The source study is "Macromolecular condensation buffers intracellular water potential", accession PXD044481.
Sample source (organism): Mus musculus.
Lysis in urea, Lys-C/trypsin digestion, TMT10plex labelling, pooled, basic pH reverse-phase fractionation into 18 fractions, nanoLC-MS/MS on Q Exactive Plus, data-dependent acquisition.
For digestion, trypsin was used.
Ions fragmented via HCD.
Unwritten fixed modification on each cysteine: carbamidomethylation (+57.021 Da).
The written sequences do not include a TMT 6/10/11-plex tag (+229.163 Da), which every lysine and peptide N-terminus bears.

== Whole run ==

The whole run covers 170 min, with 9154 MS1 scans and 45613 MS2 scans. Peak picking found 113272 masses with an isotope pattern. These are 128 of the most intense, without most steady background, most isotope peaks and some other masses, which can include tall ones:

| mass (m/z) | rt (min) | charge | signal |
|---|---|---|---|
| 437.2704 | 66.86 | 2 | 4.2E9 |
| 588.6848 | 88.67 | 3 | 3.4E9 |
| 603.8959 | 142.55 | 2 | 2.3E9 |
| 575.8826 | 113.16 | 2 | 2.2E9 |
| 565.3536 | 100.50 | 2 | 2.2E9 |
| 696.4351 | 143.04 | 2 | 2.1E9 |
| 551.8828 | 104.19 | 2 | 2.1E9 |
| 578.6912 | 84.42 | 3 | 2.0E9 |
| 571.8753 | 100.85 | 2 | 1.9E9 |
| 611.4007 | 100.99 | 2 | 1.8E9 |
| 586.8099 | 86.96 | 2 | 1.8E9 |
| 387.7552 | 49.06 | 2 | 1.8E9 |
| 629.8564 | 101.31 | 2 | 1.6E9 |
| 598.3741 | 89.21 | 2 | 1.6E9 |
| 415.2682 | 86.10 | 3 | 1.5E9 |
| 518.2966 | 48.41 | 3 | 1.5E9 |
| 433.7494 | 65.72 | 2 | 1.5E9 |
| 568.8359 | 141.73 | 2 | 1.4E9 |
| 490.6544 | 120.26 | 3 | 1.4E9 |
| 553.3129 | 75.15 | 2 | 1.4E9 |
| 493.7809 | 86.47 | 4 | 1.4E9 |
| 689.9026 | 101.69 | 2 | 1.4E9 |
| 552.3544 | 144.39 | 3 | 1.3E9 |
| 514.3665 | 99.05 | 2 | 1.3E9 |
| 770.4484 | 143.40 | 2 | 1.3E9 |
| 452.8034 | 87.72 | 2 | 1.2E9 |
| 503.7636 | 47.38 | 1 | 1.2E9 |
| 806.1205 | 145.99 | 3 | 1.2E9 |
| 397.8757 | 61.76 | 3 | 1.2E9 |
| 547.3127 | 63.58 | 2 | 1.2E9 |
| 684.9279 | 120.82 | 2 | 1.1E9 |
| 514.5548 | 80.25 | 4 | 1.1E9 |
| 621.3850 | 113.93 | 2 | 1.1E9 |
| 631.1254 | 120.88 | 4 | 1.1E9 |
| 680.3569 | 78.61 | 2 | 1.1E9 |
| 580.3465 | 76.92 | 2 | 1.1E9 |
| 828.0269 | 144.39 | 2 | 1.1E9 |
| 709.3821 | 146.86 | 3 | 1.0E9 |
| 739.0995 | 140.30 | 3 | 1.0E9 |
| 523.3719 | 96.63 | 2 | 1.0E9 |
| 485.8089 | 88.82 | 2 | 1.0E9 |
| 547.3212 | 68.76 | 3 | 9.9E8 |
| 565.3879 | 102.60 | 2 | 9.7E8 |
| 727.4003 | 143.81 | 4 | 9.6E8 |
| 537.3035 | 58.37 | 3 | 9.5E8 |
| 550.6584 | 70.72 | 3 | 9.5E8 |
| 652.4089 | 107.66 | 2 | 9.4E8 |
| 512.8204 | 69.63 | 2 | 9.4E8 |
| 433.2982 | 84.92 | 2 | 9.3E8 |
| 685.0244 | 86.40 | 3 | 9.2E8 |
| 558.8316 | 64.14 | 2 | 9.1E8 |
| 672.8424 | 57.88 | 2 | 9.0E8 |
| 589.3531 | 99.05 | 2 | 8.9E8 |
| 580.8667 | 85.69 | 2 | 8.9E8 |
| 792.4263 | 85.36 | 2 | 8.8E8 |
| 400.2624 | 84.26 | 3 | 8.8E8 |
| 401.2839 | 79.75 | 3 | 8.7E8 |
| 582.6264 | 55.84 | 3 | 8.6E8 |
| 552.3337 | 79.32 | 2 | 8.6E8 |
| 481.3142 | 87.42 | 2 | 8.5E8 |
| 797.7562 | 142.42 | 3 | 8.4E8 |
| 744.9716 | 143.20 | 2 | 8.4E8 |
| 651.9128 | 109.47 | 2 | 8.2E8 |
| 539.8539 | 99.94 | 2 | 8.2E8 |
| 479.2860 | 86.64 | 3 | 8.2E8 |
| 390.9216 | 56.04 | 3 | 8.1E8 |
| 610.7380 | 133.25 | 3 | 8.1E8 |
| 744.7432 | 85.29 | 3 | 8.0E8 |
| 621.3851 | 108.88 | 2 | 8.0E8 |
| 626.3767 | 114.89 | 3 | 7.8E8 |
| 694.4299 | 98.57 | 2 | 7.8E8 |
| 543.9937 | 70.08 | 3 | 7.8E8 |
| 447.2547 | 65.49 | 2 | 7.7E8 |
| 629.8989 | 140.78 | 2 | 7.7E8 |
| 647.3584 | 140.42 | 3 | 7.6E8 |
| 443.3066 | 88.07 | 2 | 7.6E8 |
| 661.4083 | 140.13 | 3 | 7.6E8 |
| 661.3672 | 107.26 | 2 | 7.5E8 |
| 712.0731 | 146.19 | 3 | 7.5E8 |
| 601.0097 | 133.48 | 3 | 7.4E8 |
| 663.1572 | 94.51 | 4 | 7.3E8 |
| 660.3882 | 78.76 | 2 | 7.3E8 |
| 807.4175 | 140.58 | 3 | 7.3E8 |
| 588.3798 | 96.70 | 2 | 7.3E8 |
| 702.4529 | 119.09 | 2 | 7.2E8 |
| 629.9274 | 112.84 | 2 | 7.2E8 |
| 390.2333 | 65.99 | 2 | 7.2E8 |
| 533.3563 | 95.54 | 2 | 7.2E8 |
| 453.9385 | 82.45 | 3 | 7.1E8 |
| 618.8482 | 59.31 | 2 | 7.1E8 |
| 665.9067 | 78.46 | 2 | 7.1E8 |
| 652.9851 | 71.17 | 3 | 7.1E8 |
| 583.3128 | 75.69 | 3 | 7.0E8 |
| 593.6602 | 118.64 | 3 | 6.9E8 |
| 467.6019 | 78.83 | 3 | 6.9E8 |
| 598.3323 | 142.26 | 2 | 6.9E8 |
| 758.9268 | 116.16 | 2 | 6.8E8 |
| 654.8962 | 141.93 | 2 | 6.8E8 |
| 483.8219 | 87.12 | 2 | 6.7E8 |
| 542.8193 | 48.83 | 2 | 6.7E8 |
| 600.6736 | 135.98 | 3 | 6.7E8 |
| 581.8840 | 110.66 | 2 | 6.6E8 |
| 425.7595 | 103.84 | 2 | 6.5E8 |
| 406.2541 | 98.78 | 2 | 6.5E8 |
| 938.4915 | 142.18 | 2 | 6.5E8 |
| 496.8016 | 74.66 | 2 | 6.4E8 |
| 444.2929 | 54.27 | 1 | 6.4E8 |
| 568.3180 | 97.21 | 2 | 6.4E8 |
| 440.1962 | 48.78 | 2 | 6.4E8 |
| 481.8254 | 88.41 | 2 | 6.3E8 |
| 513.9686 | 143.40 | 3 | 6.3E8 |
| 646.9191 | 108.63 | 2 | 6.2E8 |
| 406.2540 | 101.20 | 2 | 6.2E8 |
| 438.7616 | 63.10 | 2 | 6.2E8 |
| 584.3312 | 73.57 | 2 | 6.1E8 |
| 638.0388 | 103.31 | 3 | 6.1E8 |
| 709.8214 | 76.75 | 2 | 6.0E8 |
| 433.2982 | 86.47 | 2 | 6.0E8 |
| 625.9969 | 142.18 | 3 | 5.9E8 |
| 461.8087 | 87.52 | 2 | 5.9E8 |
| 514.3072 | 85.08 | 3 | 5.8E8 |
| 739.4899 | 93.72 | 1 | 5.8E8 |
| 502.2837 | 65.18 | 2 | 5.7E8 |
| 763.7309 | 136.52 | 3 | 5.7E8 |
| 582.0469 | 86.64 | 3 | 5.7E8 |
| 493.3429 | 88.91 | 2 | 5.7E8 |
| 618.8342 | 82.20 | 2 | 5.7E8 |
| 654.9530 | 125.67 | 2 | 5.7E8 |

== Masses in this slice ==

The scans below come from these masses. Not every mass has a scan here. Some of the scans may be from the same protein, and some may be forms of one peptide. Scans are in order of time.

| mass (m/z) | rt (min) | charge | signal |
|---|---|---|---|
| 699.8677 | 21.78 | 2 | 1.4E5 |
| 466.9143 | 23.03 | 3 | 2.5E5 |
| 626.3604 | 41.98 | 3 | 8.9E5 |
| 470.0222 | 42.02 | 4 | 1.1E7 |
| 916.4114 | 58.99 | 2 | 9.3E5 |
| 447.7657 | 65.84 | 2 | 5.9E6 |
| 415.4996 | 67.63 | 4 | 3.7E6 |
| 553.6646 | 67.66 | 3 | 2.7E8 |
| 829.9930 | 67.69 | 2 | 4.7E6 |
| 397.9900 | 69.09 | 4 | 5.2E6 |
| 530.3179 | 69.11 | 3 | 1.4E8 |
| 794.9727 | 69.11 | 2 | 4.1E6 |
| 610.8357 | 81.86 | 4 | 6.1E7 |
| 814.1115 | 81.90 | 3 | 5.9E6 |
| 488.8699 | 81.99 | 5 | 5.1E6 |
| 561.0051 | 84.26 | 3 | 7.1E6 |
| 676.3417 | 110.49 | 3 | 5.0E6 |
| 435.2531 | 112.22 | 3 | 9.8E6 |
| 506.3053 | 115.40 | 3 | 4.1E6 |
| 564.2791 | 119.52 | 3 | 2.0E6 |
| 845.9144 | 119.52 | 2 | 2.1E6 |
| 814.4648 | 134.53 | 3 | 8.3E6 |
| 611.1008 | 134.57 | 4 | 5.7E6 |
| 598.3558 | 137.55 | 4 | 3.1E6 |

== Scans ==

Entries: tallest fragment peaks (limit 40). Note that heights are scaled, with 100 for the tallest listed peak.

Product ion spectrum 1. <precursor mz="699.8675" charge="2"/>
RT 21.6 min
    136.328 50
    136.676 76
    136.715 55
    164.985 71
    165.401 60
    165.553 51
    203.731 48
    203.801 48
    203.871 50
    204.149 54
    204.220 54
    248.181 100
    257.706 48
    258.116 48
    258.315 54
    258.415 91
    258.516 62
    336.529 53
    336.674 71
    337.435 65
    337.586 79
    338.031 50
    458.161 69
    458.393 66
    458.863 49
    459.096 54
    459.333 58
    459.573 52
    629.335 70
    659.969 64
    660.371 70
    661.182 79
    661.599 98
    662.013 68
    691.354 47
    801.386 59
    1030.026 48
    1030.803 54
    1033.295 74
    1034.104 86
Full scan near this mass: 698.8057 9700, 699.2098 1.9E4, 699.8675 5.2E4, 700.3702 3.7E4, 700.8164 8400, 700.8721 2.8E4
Identified fragments: 629.34 [y6]; 801.39 [y8 +GD]; 691.35 [p-NH3++]
Sequences that fit:
1) RPDGDAASQPR (60%)
From: Protein-lysine 6-oxidase (Lox, P28301), if the peptide is right

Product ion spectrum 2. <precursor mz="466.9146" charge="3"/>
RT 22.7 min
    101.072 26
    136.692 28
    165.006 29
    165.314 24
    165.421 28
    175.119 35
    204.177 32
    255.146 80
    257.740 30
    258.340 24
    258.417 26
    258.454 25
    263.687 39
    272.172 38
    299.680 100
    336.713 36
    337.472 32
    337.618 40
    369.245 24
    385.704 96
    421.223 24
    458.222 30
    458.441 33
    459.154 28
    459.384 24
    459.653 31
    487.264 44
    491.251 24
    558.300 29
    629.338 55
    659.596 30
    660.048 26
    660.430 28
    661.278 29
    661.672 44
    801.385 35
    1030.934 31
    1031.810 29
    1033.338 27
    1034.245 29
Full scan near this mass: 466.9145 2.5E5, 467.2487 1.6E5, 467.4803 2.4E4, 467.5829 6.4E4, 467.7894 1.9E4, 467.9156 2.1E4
Identified fragments: 175.12 [y1 +R]; 272.17 [y2 +P]; 487.26 [y4 +SQ]; 558.30 [y5 +A]; 629.34 [y6 +A]; 801.39 [y8 +GD]; 299.68 [b3++ +RPD]; 385.70 [b5++ +GD]; 421.22 [b6++ +A]; 255.15 [y2-NH3]; 491.25 [b8-H2O++]; 101.07 [immonium Q]
Sequences that fit:
1) RPDGDAASQPR (99%)
From: Protein-lysine 6-oxidase (Lox, P28301)

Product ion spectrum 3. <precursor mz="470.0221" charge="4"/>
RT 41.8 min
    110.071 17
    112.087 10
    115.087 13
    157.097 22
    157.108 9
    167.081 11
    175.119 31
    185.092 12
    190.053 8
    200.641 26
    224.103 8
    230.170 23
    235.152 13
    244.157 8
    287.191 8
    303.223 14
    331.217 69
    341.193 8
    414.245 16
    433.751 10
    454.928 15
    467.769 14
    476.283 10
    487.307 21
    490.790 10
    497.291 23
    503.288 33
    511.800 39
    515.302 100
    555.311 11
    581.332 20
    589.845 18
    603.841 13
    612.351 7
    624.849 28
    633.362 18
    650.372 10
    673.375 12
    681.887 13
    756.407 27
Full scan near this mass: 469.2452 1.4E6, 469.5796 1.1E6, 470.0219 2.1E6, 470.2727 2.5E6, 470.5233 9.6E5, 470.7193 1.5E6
Identified fragments: 175.12 [y1 +R]; 414.25 [y4 +PAA]; 476.28 [y9++]; 511.80 [y10++ +A]; 589.85 [y12++ +GV]; 633.36 [y13++ +S]; 681.89 [y14++ +P]; 454.93 [y14+++]; 331.22 [b1 +T]; 515.30 [b3 +PS]; 612.35 [b4 +P]; 756.41 [b6 +SG]; 157.11 [y1-H2O]; 650.37 [y6-NH3]; 467.77 [y9-NH3++]; 503.29 [y10-NH3++]; 581.33 [y12-NH3++]; 624.85 [y13-NH3++]; 673.38 [y14-NH3++]; 497.29 [b3-H2O]; 303.22 [a1]; 487.31 [a3]; 157.10 [int(GV)]; 167.08 [int(PS-H2O)]; 185.09 [int(PS)]; 112.09 [immonium R-NH3]; 230.17 [intact tag]
Sequences that fit:
1) TPSPSGVAAGRPRPAAR (99%)
From: Protein-lysine 6-oxidase (Lox, P28301)

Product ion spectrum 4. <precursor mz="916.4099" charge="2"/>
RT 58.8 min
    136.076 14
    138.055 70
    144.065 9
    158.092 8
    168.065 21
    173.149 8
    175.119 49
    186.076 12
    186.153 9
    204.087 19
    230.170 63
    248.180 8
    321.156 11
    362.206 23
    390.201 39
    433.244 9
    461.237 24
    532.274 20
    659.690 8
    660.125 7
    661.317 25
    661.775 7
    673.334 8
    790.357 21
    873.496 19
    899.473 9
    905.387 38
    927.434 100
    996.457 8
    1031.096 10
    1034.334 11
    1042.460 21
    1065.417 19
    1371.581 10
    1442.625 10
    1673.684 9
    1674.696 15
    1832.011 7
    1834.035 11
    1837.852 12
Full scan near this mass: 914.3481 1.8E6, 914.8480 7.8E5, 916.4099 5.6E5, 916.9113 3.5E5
Identified fragments: 175.12 [y1 +R]; 927.43 [y8]; 1042.46 [y9 +N[Deamidated]]; 1371.58 [y12 +AEE]; 1442.63 [y13 +A]; 390.20 [b1 +C]; 461.24 [b2 +A]; 532.27 [b3 +A]; 661.32 [b4 +E]; 790.36 [b5 +E]; 905.39 [b6 +N[Deamidated]]; 1065.42 [b7 +C]; 158.09 [y1-NH3]; 321.16 [y2-NH3]; 362.21 [a1]; 433.24 [a2]; 136.08 [immonium Y]; 230.17 [intact tag]
Sequences that fit:
1) CAAEEN[Deamidated]CLASSAYR (99%)
From: Protein-lysine 6-oxidase (Lox, P28301)

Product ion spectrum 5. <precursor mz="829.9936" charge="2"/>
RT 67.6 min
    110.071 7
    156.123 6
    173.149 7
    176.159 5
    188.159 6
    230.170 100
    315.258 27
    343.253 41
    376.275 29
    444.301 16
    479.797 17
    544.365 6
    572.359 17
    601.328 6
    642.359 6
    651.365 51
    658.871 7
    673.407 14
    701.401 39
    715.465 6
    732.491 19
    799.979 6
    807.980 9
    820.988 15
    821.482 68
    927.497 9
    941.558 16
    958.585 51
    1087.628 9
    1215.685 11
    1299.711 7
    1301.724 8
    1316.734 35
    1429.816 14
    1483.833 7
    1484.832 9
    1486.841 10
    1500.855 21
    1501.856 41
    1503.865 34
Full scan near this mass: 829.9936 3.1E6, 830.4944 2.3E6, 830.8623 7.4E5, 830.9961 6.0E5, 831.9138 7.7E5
Identified fragments: 376.28 [y1 +K]; 732.49 [y4 +SIR]; 958.59 [y6 +PE]; 479.80 [y6++]; 1087.63 [y7 +E]; 1215.69 [y8 +Q]; 1316.73 [y9 +T]; 658.87 [y9++]; 343.25 [b1 +L]; 444.30 [b2 +T]; 572.36 [b3 +Q]; 701.40 [b4 +E]; 927.50 [b6 +PE]; 642.36 [b9++ +SIR]; 715.47 [y4-NH3]; 941.56 [y6-NH3]; 1299.71 [y9-NH3]; 315.26 [a1]; 544.37 [a3]; 673.41 [a4]; 820.99 [p-H2O++]; 821.48 [p-NH3++]; 230.17 [intact tag]
Sequences that fit:
1) LTQEPESIRK (99%)
From: Clathrin light chain B (Cltb, Q6IRU5)

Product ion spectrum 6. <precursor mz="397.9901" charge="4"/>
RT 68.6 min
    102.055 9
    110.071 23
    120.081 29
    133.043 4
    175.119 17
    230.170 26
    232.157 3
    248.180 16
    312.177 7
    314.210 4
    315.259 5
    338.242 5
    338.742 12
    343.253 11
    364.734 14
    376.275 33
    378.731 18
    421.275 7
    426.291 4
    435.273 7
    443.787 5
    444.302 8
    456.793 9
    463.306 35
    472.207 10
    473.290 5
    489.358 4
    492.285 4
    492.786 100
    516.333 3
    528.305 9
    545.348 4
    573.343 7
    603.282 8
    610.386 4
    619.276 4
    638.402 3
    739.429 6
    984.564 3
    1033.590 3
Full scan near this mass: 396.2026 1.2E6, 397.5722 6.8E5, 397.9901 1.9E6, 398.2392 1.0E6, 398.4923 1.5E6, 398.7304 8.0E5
Identified fragments: 376.28 [y1 +K]; 463.31 [y2 +S]; 232.16 [y2++]; 314.21 [b3++ +RLQ]; 378.73 [b4++ +E]; 435.27 [b5++ +L]; 984.56 [b6 +D]; 492.79 [b6++]; 528.31 [b7++ +A]; 516.33 [y3-H2O]; 610.39 [b3-NH3]; 739.43 [b4-NH3]; 102.06 [immonium E]; 230.17 [intact tag]
Sequences that fit:
1) RLQELDAASK (99%)
From: Clathrin light chain B (Cltb, Q6IRU5)

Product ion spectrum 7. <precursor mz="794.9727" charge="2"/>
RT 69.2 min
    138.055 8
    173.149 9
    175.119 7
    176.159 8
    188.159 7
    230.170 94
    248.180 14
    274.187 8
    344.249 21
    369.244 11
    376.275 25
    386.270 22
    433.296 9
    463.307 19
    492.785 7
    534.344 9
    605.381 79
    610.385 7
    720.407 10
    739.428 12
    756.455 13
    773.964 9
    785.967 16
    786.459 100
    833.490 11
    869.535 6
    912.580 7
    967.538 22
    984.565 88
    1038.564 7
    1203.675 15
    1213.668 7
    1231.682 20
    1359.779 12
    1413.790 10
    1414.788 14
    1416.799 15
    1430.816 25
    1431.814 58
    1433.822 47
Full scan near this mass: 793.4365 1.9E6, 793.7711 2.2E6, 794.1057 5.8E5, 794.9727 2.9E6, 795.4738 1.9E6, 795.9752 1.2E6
Same neutral mass as scan 6, in a different charge state. The peaks in common include that scan's b6, b6++, y1 and y2.
Identified fragments: 376.28 [y1 +K]; 463.31 [y2 +S]; 534.34 [y3 +A]; 605.38 [y4 +A]; 720.41 [y5 +D]; 833.49 [y6 +L]; 1203.68 [y9 +LQE]; 386.27 [b1 +R]; 756.46 [b4 +LQE]; 869.54 [b5 +L]; 984.57 [b6 +D]; 492.79 [b6++]; 1213.67 [b9 +AAS]; 610.39 [b3-NH3]; 739.43 [b4-NH3]; 967.54 [b6-NH3]; 785.97 [p-H2O++]; 786.46 [p-NH3++]; 230.17 [intact tag]
Sequences that fit:
1) RLQELDAASK (99%)
From: Clathrin light chain B (Cltb, Q6IRU5)

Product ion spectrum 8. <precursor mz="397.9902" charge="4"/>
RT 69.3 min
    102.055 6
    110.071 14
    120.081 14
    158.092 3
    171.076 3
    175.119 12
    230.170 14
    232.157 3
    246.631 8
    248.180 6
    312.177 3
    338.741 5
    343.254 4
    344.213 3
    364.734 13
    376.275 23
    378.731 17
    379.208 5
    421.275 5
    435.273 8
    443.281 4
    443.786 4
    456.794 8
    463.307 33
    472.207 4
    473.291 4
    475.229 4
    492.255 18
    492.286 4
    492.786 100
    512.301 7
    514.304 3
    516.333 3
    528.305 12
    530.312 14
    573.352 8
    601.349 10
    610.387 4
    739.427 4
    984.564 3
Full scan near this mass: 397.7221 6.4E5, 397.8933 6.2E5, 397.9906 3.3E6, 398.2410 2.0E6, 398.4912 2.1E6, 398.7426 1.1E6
The same precursor as scan 6. Recurring here: scan 6's b4++, b5++, b6, b6++, b7++, y1, y2 and y2++.
Identified fragments: 376.28 [y1 +K]; 463.31 [y2 +S]; 232.16 [y2++]; 378.73 [b4++]; 435.27 [b5++ +L]; 984.56 [b6 +D]; 492.79 [b6++]; 528.31 [b7++ +A]; 516.33 [y3-H2O]; 610.39 [b3-NH3]; 739.43 [b4-NH3]; 102.06 [immonium E]; 230.17 [intact tag]
Sequences that fit:
1) RLQELDAASK (99%)
From: Clathrin light chain B (Cltb, Q6IRU5)

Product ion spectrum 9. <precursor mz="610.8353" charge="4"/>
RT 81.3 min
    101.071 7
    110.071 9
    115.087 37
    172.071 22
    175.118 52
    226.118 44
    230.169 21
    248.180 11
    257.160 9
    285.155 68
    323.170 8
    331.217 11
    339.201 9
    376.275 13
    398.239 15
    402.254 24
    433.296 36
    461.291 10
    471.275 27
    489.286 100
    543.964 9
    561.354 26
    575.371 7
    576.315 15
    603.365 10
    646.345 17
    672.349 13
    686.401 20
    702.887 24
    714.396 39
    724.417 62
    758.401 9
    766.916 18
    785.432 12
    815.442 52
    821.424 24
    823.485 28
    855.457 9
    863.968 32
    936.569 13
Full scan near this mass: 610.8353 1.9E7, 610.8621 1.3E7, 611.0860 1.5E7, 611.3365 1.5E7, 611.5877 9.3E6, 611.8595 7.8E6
Identified fragments: 175.12 [y1 +R]; 821.42 [y7]; 646.35 [y11++]; 702.89 [y12++ +L]; 766.92 [y13++ +Q]; 815.44 [y14++ +P]; 543.96 [y14+++]; 863.97 [y15++ +P]; 576.32 [y15+++]; 331.22 [b1 +T]; 402.25 [b2 +A]; 489.29 [b3 +S]; 714.40 [b5 +PQ]; 758.40 [y13-NH3++]; 855.46 [y15-NH3++]; 471.28 [b3-H2O]; 461.29 [a3]; 686.40 [a5]; 226.12 [int(PQ)]; 323.17 [int(PQP)]; 339.20 [int(PQL)]; 101.07 [immonium Q]; 110.07 [immonium H]; 230.17 [intact tag]
Sequences that fit:
1) TASPQPPQLSNLRPPSHIDR (99%)
From: Protein-lysine 6-oxidase (Lox, P28301)

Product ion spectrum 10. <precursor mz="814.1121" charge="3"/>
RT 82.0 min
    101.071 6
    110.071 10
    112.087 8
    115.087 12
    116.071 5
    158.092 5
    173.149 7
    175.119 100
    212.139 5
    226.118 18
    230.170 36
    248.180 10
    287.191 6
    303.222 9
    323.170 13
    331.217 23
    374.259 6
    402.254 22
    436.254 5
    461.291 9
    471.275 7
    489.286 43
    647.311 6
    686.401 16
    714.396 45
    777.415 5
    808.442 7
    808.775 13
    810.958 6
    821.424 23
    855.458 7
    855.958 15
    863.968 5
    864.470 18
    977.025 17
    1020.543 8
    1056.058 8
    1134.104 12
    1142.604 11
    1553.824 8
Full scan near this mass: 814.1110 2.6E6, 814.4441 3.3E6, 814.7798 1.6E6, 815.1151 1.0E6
Same neutral mass as scan 9, in a different charge state. Shared peaks include that scan's b1, b2, b3, b5, y1, y7 and y15++.
Identified fragments: 175.12 [y1 +R]; 821.42 [y7]; 863.97 [y15++]; 331.22 [b1 +T]; 402.25 [b2 +A]; 489.29 [b3 +S]; 714.40 [b5 +PQ]; 158.09 [y1-NH3]; 855.46 [y15-NH3++]; 471.28 [b3-H2O]; 303.22 [a1]; 374.26 [a2]; 461.29 [a3]; 686.40 [a5]; 808.44 [p-NH3+++]; 226.12 [int(PQ)]; 323.17 [int(PQP)]; 436.25 [int(PPQL)]; 647.31 [int(PPSHID)]; 101.07 [immonium Q]; 110.07 [immonium H]; 112.09 [immonium R-NH3]; 230.17 [intact tag]; 808.78 [p-NH3+++ iso1]
Sequences that fit:
1) TASPQPPQLSNLRPPSHIDR (90%)
From: Protein-lysine 6-oxidase (Lox, P28301)

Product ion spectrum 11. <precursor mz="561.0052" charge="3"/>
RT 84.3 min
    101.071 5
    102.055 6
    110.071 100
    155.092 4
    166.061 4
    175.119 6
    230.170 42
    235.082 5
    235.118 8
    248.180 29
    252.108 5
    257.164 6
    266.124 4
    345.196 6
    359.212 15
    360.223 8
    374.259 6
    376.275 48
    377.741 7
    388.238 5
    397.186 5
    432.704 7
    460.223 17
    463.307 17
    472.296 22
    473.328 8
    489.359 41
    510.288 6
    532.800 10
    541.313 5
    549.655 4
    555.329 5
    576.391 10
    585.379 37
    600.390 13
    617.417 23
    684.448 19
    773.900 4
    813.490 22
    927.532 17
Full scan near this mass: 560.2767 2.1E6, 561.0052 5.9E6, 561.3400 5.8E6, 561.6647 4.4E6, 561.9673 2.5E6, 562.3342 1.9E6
Identified fragments: 376.28 [y1 +K]; 489.36 [y2 +L]; 617.42 [y3 +Q]; 377.74 [y4++ +H]; 359.21 [b1 +E]; 472.30 [b2 +L]; 585.38 [b3 +L]; 684.45 [b4 +V]; 813.49 [b5 +E]; 927.53 [b6 +N]; 532.80 [b7++ +H]; 600.39 [y3-NH3]; 555.33 [p-NH3+++]; 252.11 [int(NH)]; 266.12 [int(HQ)]; 101.07 [immonium Q]; 102.06 [immonium E]; 110.07 [immonium H]; 230.17 [intact tag]
Sequences that fit:
1) ELLVENHQLK (99%)
From: Optineurin (Optn, Q8K3K8)

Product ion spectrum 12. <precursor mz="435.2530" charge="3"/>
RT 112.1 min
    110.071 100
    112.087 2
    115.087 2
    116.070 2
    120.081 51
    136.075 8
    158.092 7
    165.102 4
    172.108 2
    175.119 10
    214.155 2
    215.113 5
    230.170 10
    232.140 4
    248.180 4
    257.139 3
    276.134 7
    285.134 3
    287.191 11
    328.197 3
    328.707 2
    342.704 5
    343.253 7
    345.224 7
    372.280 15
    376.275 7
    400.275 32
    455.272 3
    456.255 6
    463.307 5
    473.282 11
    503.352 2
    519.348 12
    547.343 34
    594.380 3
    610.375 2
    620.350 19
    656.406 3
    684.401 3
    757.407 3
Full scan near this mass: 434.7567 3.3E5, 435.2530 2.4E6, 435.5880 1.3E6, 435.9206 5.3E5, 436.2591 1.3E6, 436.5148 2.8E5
Identified fragments: 175.12 [y1 +R]; 232.14 [y2 +G]; 345.22 [y3 +L]; 473.28 [y4 +Q]; 620.35 [y5 +F]; 757.41 [y6 +H]; 287.19 [b1 +G]; 400.28 [b2 +I]; 547.34 [b3 +F]; 684.40 [b4 +H]; 342.70 [b4++]; 158.09 [y1-NH3]; 215.11 [y2-NH3]; 328.20 [y3-NH3]; 455.27 [y4-H2O]; 456.26 [y4-NH3]; 372.28 [a2]; 519.35 [a3]; 656.41 [a4]; 257.14 [int(FH-CO)]; 276.13 [int(FQ)]; 285.13 [int(FH)]; 110.07 [immonium H]; 112.09 [immonium R-NH3]; 120.08 [immonium F]; 230.17 [intact tag]
Sequences that fit:
1) GIFHFQLGR (99%)
From: RNA polymerase II subunit A C-terminal domain phosphatase (Ctdp1, Q7TSG2)

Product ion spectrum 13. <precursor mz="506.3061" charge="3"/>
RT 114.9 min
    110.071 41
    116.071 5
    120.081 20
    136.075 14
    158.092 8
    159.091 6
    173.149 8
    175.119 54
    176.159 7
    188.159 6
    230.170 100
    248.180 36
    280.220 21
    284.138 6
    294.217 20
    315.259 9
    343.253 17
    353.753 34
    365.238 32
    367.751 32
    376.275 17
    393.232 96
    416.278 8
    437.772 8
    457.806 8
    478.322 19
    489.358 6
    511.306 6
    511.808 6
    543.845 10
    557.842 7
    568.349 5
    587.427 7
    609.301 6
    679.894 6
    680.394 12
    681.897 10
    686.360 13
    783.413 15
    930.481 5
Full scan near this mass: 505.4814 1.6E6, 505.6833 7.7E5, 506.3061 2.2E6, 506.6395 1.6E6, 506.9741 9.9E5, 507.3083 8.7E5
Identified fragments: 175.12 [y1 +R]; 686.36 [y5]; 783.41 [y6 +P]; 930.48 [y7 +F]; 587.43 [b1 +K]; 294.22 [b1++]; 367.75 [b2++ +F]; 416.28 [b3++ +P]; 557.84 [b5++ +PW]; 158.09 [y1-NH3]; 609.30 [int(PPWLD)]; 120.08 [immonium F]; 159.09 [immonium W]; 230.17 [intact tag]
Sequences that fit:
1) KFPPWLDR (99%)
From: STEAP1 protein (Steap1, Q9CWR7)

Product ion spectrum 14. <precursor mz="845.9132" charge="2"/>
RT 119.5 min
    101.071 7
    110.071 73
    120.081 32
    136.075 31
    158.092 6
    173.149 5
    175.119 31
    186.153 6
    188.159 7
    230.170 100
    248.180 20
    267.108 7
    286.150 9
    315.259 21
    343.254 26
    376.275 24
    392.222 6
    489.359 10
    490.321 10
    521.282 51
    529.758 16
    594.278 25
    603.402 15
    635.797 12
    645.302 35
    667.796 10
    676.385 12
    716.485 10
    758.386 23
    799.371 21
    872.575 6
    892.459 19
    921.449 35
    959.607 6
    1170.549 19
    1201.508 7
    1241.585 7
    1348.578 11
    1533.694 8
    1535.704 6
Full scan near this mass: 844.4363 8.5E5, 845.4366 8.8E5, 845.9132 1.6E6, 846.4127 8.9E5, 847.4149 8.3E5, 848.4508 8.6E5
Identified fragments: 175.12 [y1 +R]; 521.28 [y4 +AFQ]; 799.37 [y6 +YD]; 1201.51 [y10]; 1348.58 [y11 +F]; 343.25 [b1 +L]; 490.32 [b2 +F]; 676.39 [b4 +GE]; 892.46 [b6 +TD]; 1170.55 [b8 +YD]; 1241.59 [b9 +A]; 158.09 [y1-NH3]; 286.15 [y2-NH3]; 315.26 [a1]; 101.07 [immonium Q]; 120.08 [immonium F]; 136.08 [immonium Y]; 230.17 [intact tag]
Sequences that fit:
1) LFGETDYDAFQR (99%)
From: Pre-mRNA-splicing factor 18 (Prpf18, Q8BM39)

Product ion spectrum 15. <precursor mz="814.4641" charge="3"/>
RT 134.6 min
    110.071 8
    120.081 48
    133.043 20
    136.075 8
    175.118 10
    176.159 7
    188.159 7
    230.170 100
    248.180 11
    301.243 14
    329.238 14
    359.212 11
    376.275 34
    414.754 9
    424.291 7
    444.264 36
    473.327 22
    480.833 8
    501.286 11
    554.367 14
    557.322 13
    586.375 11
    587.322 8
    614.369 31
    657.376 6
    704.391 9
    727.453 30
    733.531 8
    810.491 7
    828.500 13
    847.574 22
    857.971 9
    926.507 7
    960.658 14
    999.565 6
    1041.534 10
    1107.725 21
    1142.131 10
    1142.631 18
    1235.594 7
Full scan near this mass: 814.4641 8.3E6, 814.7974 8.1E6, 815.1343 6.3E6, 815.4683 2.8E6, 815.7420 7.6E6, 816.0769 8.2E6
Identified fragments: 376.28 [y1 +K]; 733.53 [y2 +K]; 847.57 [y3 +N]; 424.29 [y3++]; 960.66 [y4 +I]; 480.83 [y4++]; 1107.73 [y5 +F]; 554.37 [y5++]; 857.97 [y10++]; 999.57 [y13++ +GLL]; 329.24 [b1 +V]; 444.26 [b2 +D]; 501.29 [b3 +G]; 614.37 [b4 +L]; 727.45 [b5 +L]; 828.50 [b6 +T]; 1235.59 [b9 +CCS]; 810.49 [b6-H2O]; 301.24 [a1]; 586.38 [a4]; 120.08 [immonium F]; 133.04 [immonium C(cam)]; 230.17 [intact tag]
Sequences that fit:
1) VDGLLTCCSVFINKK (99%)
From: N(G),N(G)-dimethylarginine dimethylaminohydrolase 1 (Ddah1, Q9CWS0)

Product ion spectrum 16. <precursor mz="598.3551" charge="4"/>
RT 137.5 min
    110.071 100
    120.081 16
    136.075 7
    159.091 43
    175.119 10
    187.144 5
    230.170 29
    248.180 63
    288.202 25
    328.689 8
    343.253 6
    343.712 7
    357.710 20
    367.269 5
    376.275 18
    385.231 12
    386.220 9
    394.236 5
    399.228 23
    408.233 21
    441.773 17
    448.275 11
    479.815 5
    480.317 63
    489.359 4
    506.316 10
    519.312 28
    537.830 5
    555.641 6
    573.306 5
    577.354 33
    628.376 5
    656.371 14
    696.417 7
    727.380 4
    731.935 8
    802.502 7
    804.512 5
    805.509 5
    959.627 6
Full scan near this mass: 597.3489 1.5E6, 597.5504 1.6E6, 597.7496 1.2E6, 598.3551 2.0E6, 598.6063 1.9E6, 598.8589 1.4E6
Identified fragments: 376.28 [y1 +K]; 367.27 [y2++ +K]; 959.63 [y4 +PE]; 480.32 [y4++]; 537.83 [y5++ +D]; 696.42 [y8++ +GFL]; 731.94 [y9++ +A]; 343.25 [b1 +L]; 506.32 [b2 +Y]; 577.35 [b3 +A]; 357.71 [b4++ +H]; 408.23 [b5++ +T]; 399.23 [b5-H2O++]; 110.07 [immonium H]; 120.08 [immonium F]; 136.08 [immonium Y]; 230.17 [intact tag]
Sequences that fit:
1) LYAHTIAGFLDPEKK (99%)
From: RNA polymerase II subunit A C-terminal domain phosphatase (Ctdp1, Q7TSG2)

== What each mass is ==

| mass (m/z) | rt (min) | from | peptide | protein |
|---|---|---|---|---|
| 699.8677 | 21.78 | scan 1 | RPDGDAASQPR (uncertain) | Lox, if the peptide is right |
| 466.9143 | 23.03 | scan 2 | RPDGDAASQPR | Lox |
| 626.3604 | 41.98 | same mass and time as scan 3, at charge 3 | TPSPSGVAAGRPRPAAR | Lox |
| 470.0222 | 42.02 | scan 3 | TPSPSGVAAGRPRPAAR | Lox |
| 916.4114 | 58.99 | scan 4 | CAAEEN[Deamidated]CLASSAYR | Lox |
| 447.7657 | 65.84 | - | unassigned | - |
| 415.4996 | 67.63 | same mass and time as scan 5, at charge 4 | LTQEPESIRK | Cltb |
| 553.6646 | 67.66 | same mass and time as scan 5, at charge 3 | LTQEPESIRK | Cltb |
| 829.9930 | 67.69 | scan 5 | LTQEPESIRK | Cltb |
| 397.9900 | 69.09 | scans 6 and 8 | RLQELDAASK | Cltb |
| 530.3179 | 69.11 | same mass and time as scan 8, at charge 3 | RLQELDAASK | Cltb |
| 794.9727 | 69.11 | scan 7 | RLQELDAASK | Cltb |
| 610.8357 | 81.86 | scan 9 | TASPQPPQLSNLRPPSHIDR | Lox |
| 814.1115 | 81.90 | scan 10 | TASPQPPQLSNLRPPSHIDR | Lox |
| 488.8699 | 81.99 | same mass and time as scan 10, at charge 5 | TASPQPPQLSNLRPPSHIDR | Lox |
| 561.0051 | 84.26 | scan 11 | ELLVENHQLK | Optn |
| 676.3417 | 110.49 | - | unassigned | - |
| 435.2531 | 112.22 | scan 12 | GIFHFQLGR | Ctdp1 |
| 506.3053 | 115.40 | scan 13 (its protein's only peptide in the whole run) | KFPPWLDR | Steap1 (rests on one peptide) |
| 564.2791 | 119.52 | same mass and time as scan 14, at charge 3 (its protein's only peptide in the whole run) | LFGETDYDAFQR | Prpf18 (rests on one peptide) |
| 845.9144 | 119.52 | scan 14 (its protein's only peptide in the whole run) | LFGETDYDAFQR | Prpf18 (rests on one peptide) |
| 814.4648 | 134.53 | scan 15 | VDGLLTCCSVFINKK | Ddah1 |
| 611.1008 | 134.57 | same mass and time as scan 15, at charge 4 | VDGLLTCCSVFINKK | Ddah1 |
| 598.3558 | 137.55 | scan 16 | LYAHTIAGFLDPEKK | Ctdp1 |

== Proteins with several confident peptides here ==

- Scans 2, 3, 4, 9 and 10: 4 peptides of Protein-lysine 6-oxidase (Lox, P28301). These scans cover residues 72-82, 100-116, 140-159 and 232-245 of its 411 residues. Scan 1 may belong here too.
- Scans 5, 6, 7 and 8: 2 peptides of Clathrin light chain B (Cltb, Q6IRU5). These scans cover residues 96-105 and 113-122 of its 229 residues.
- Scans 12 and 16: 2 peptides of RNA polymerase II subunit A C-terminal domain phosphatase (Ctdp1, Q7TSG2). These scans cover residues 208-216 and 251-265 of its 960 residues.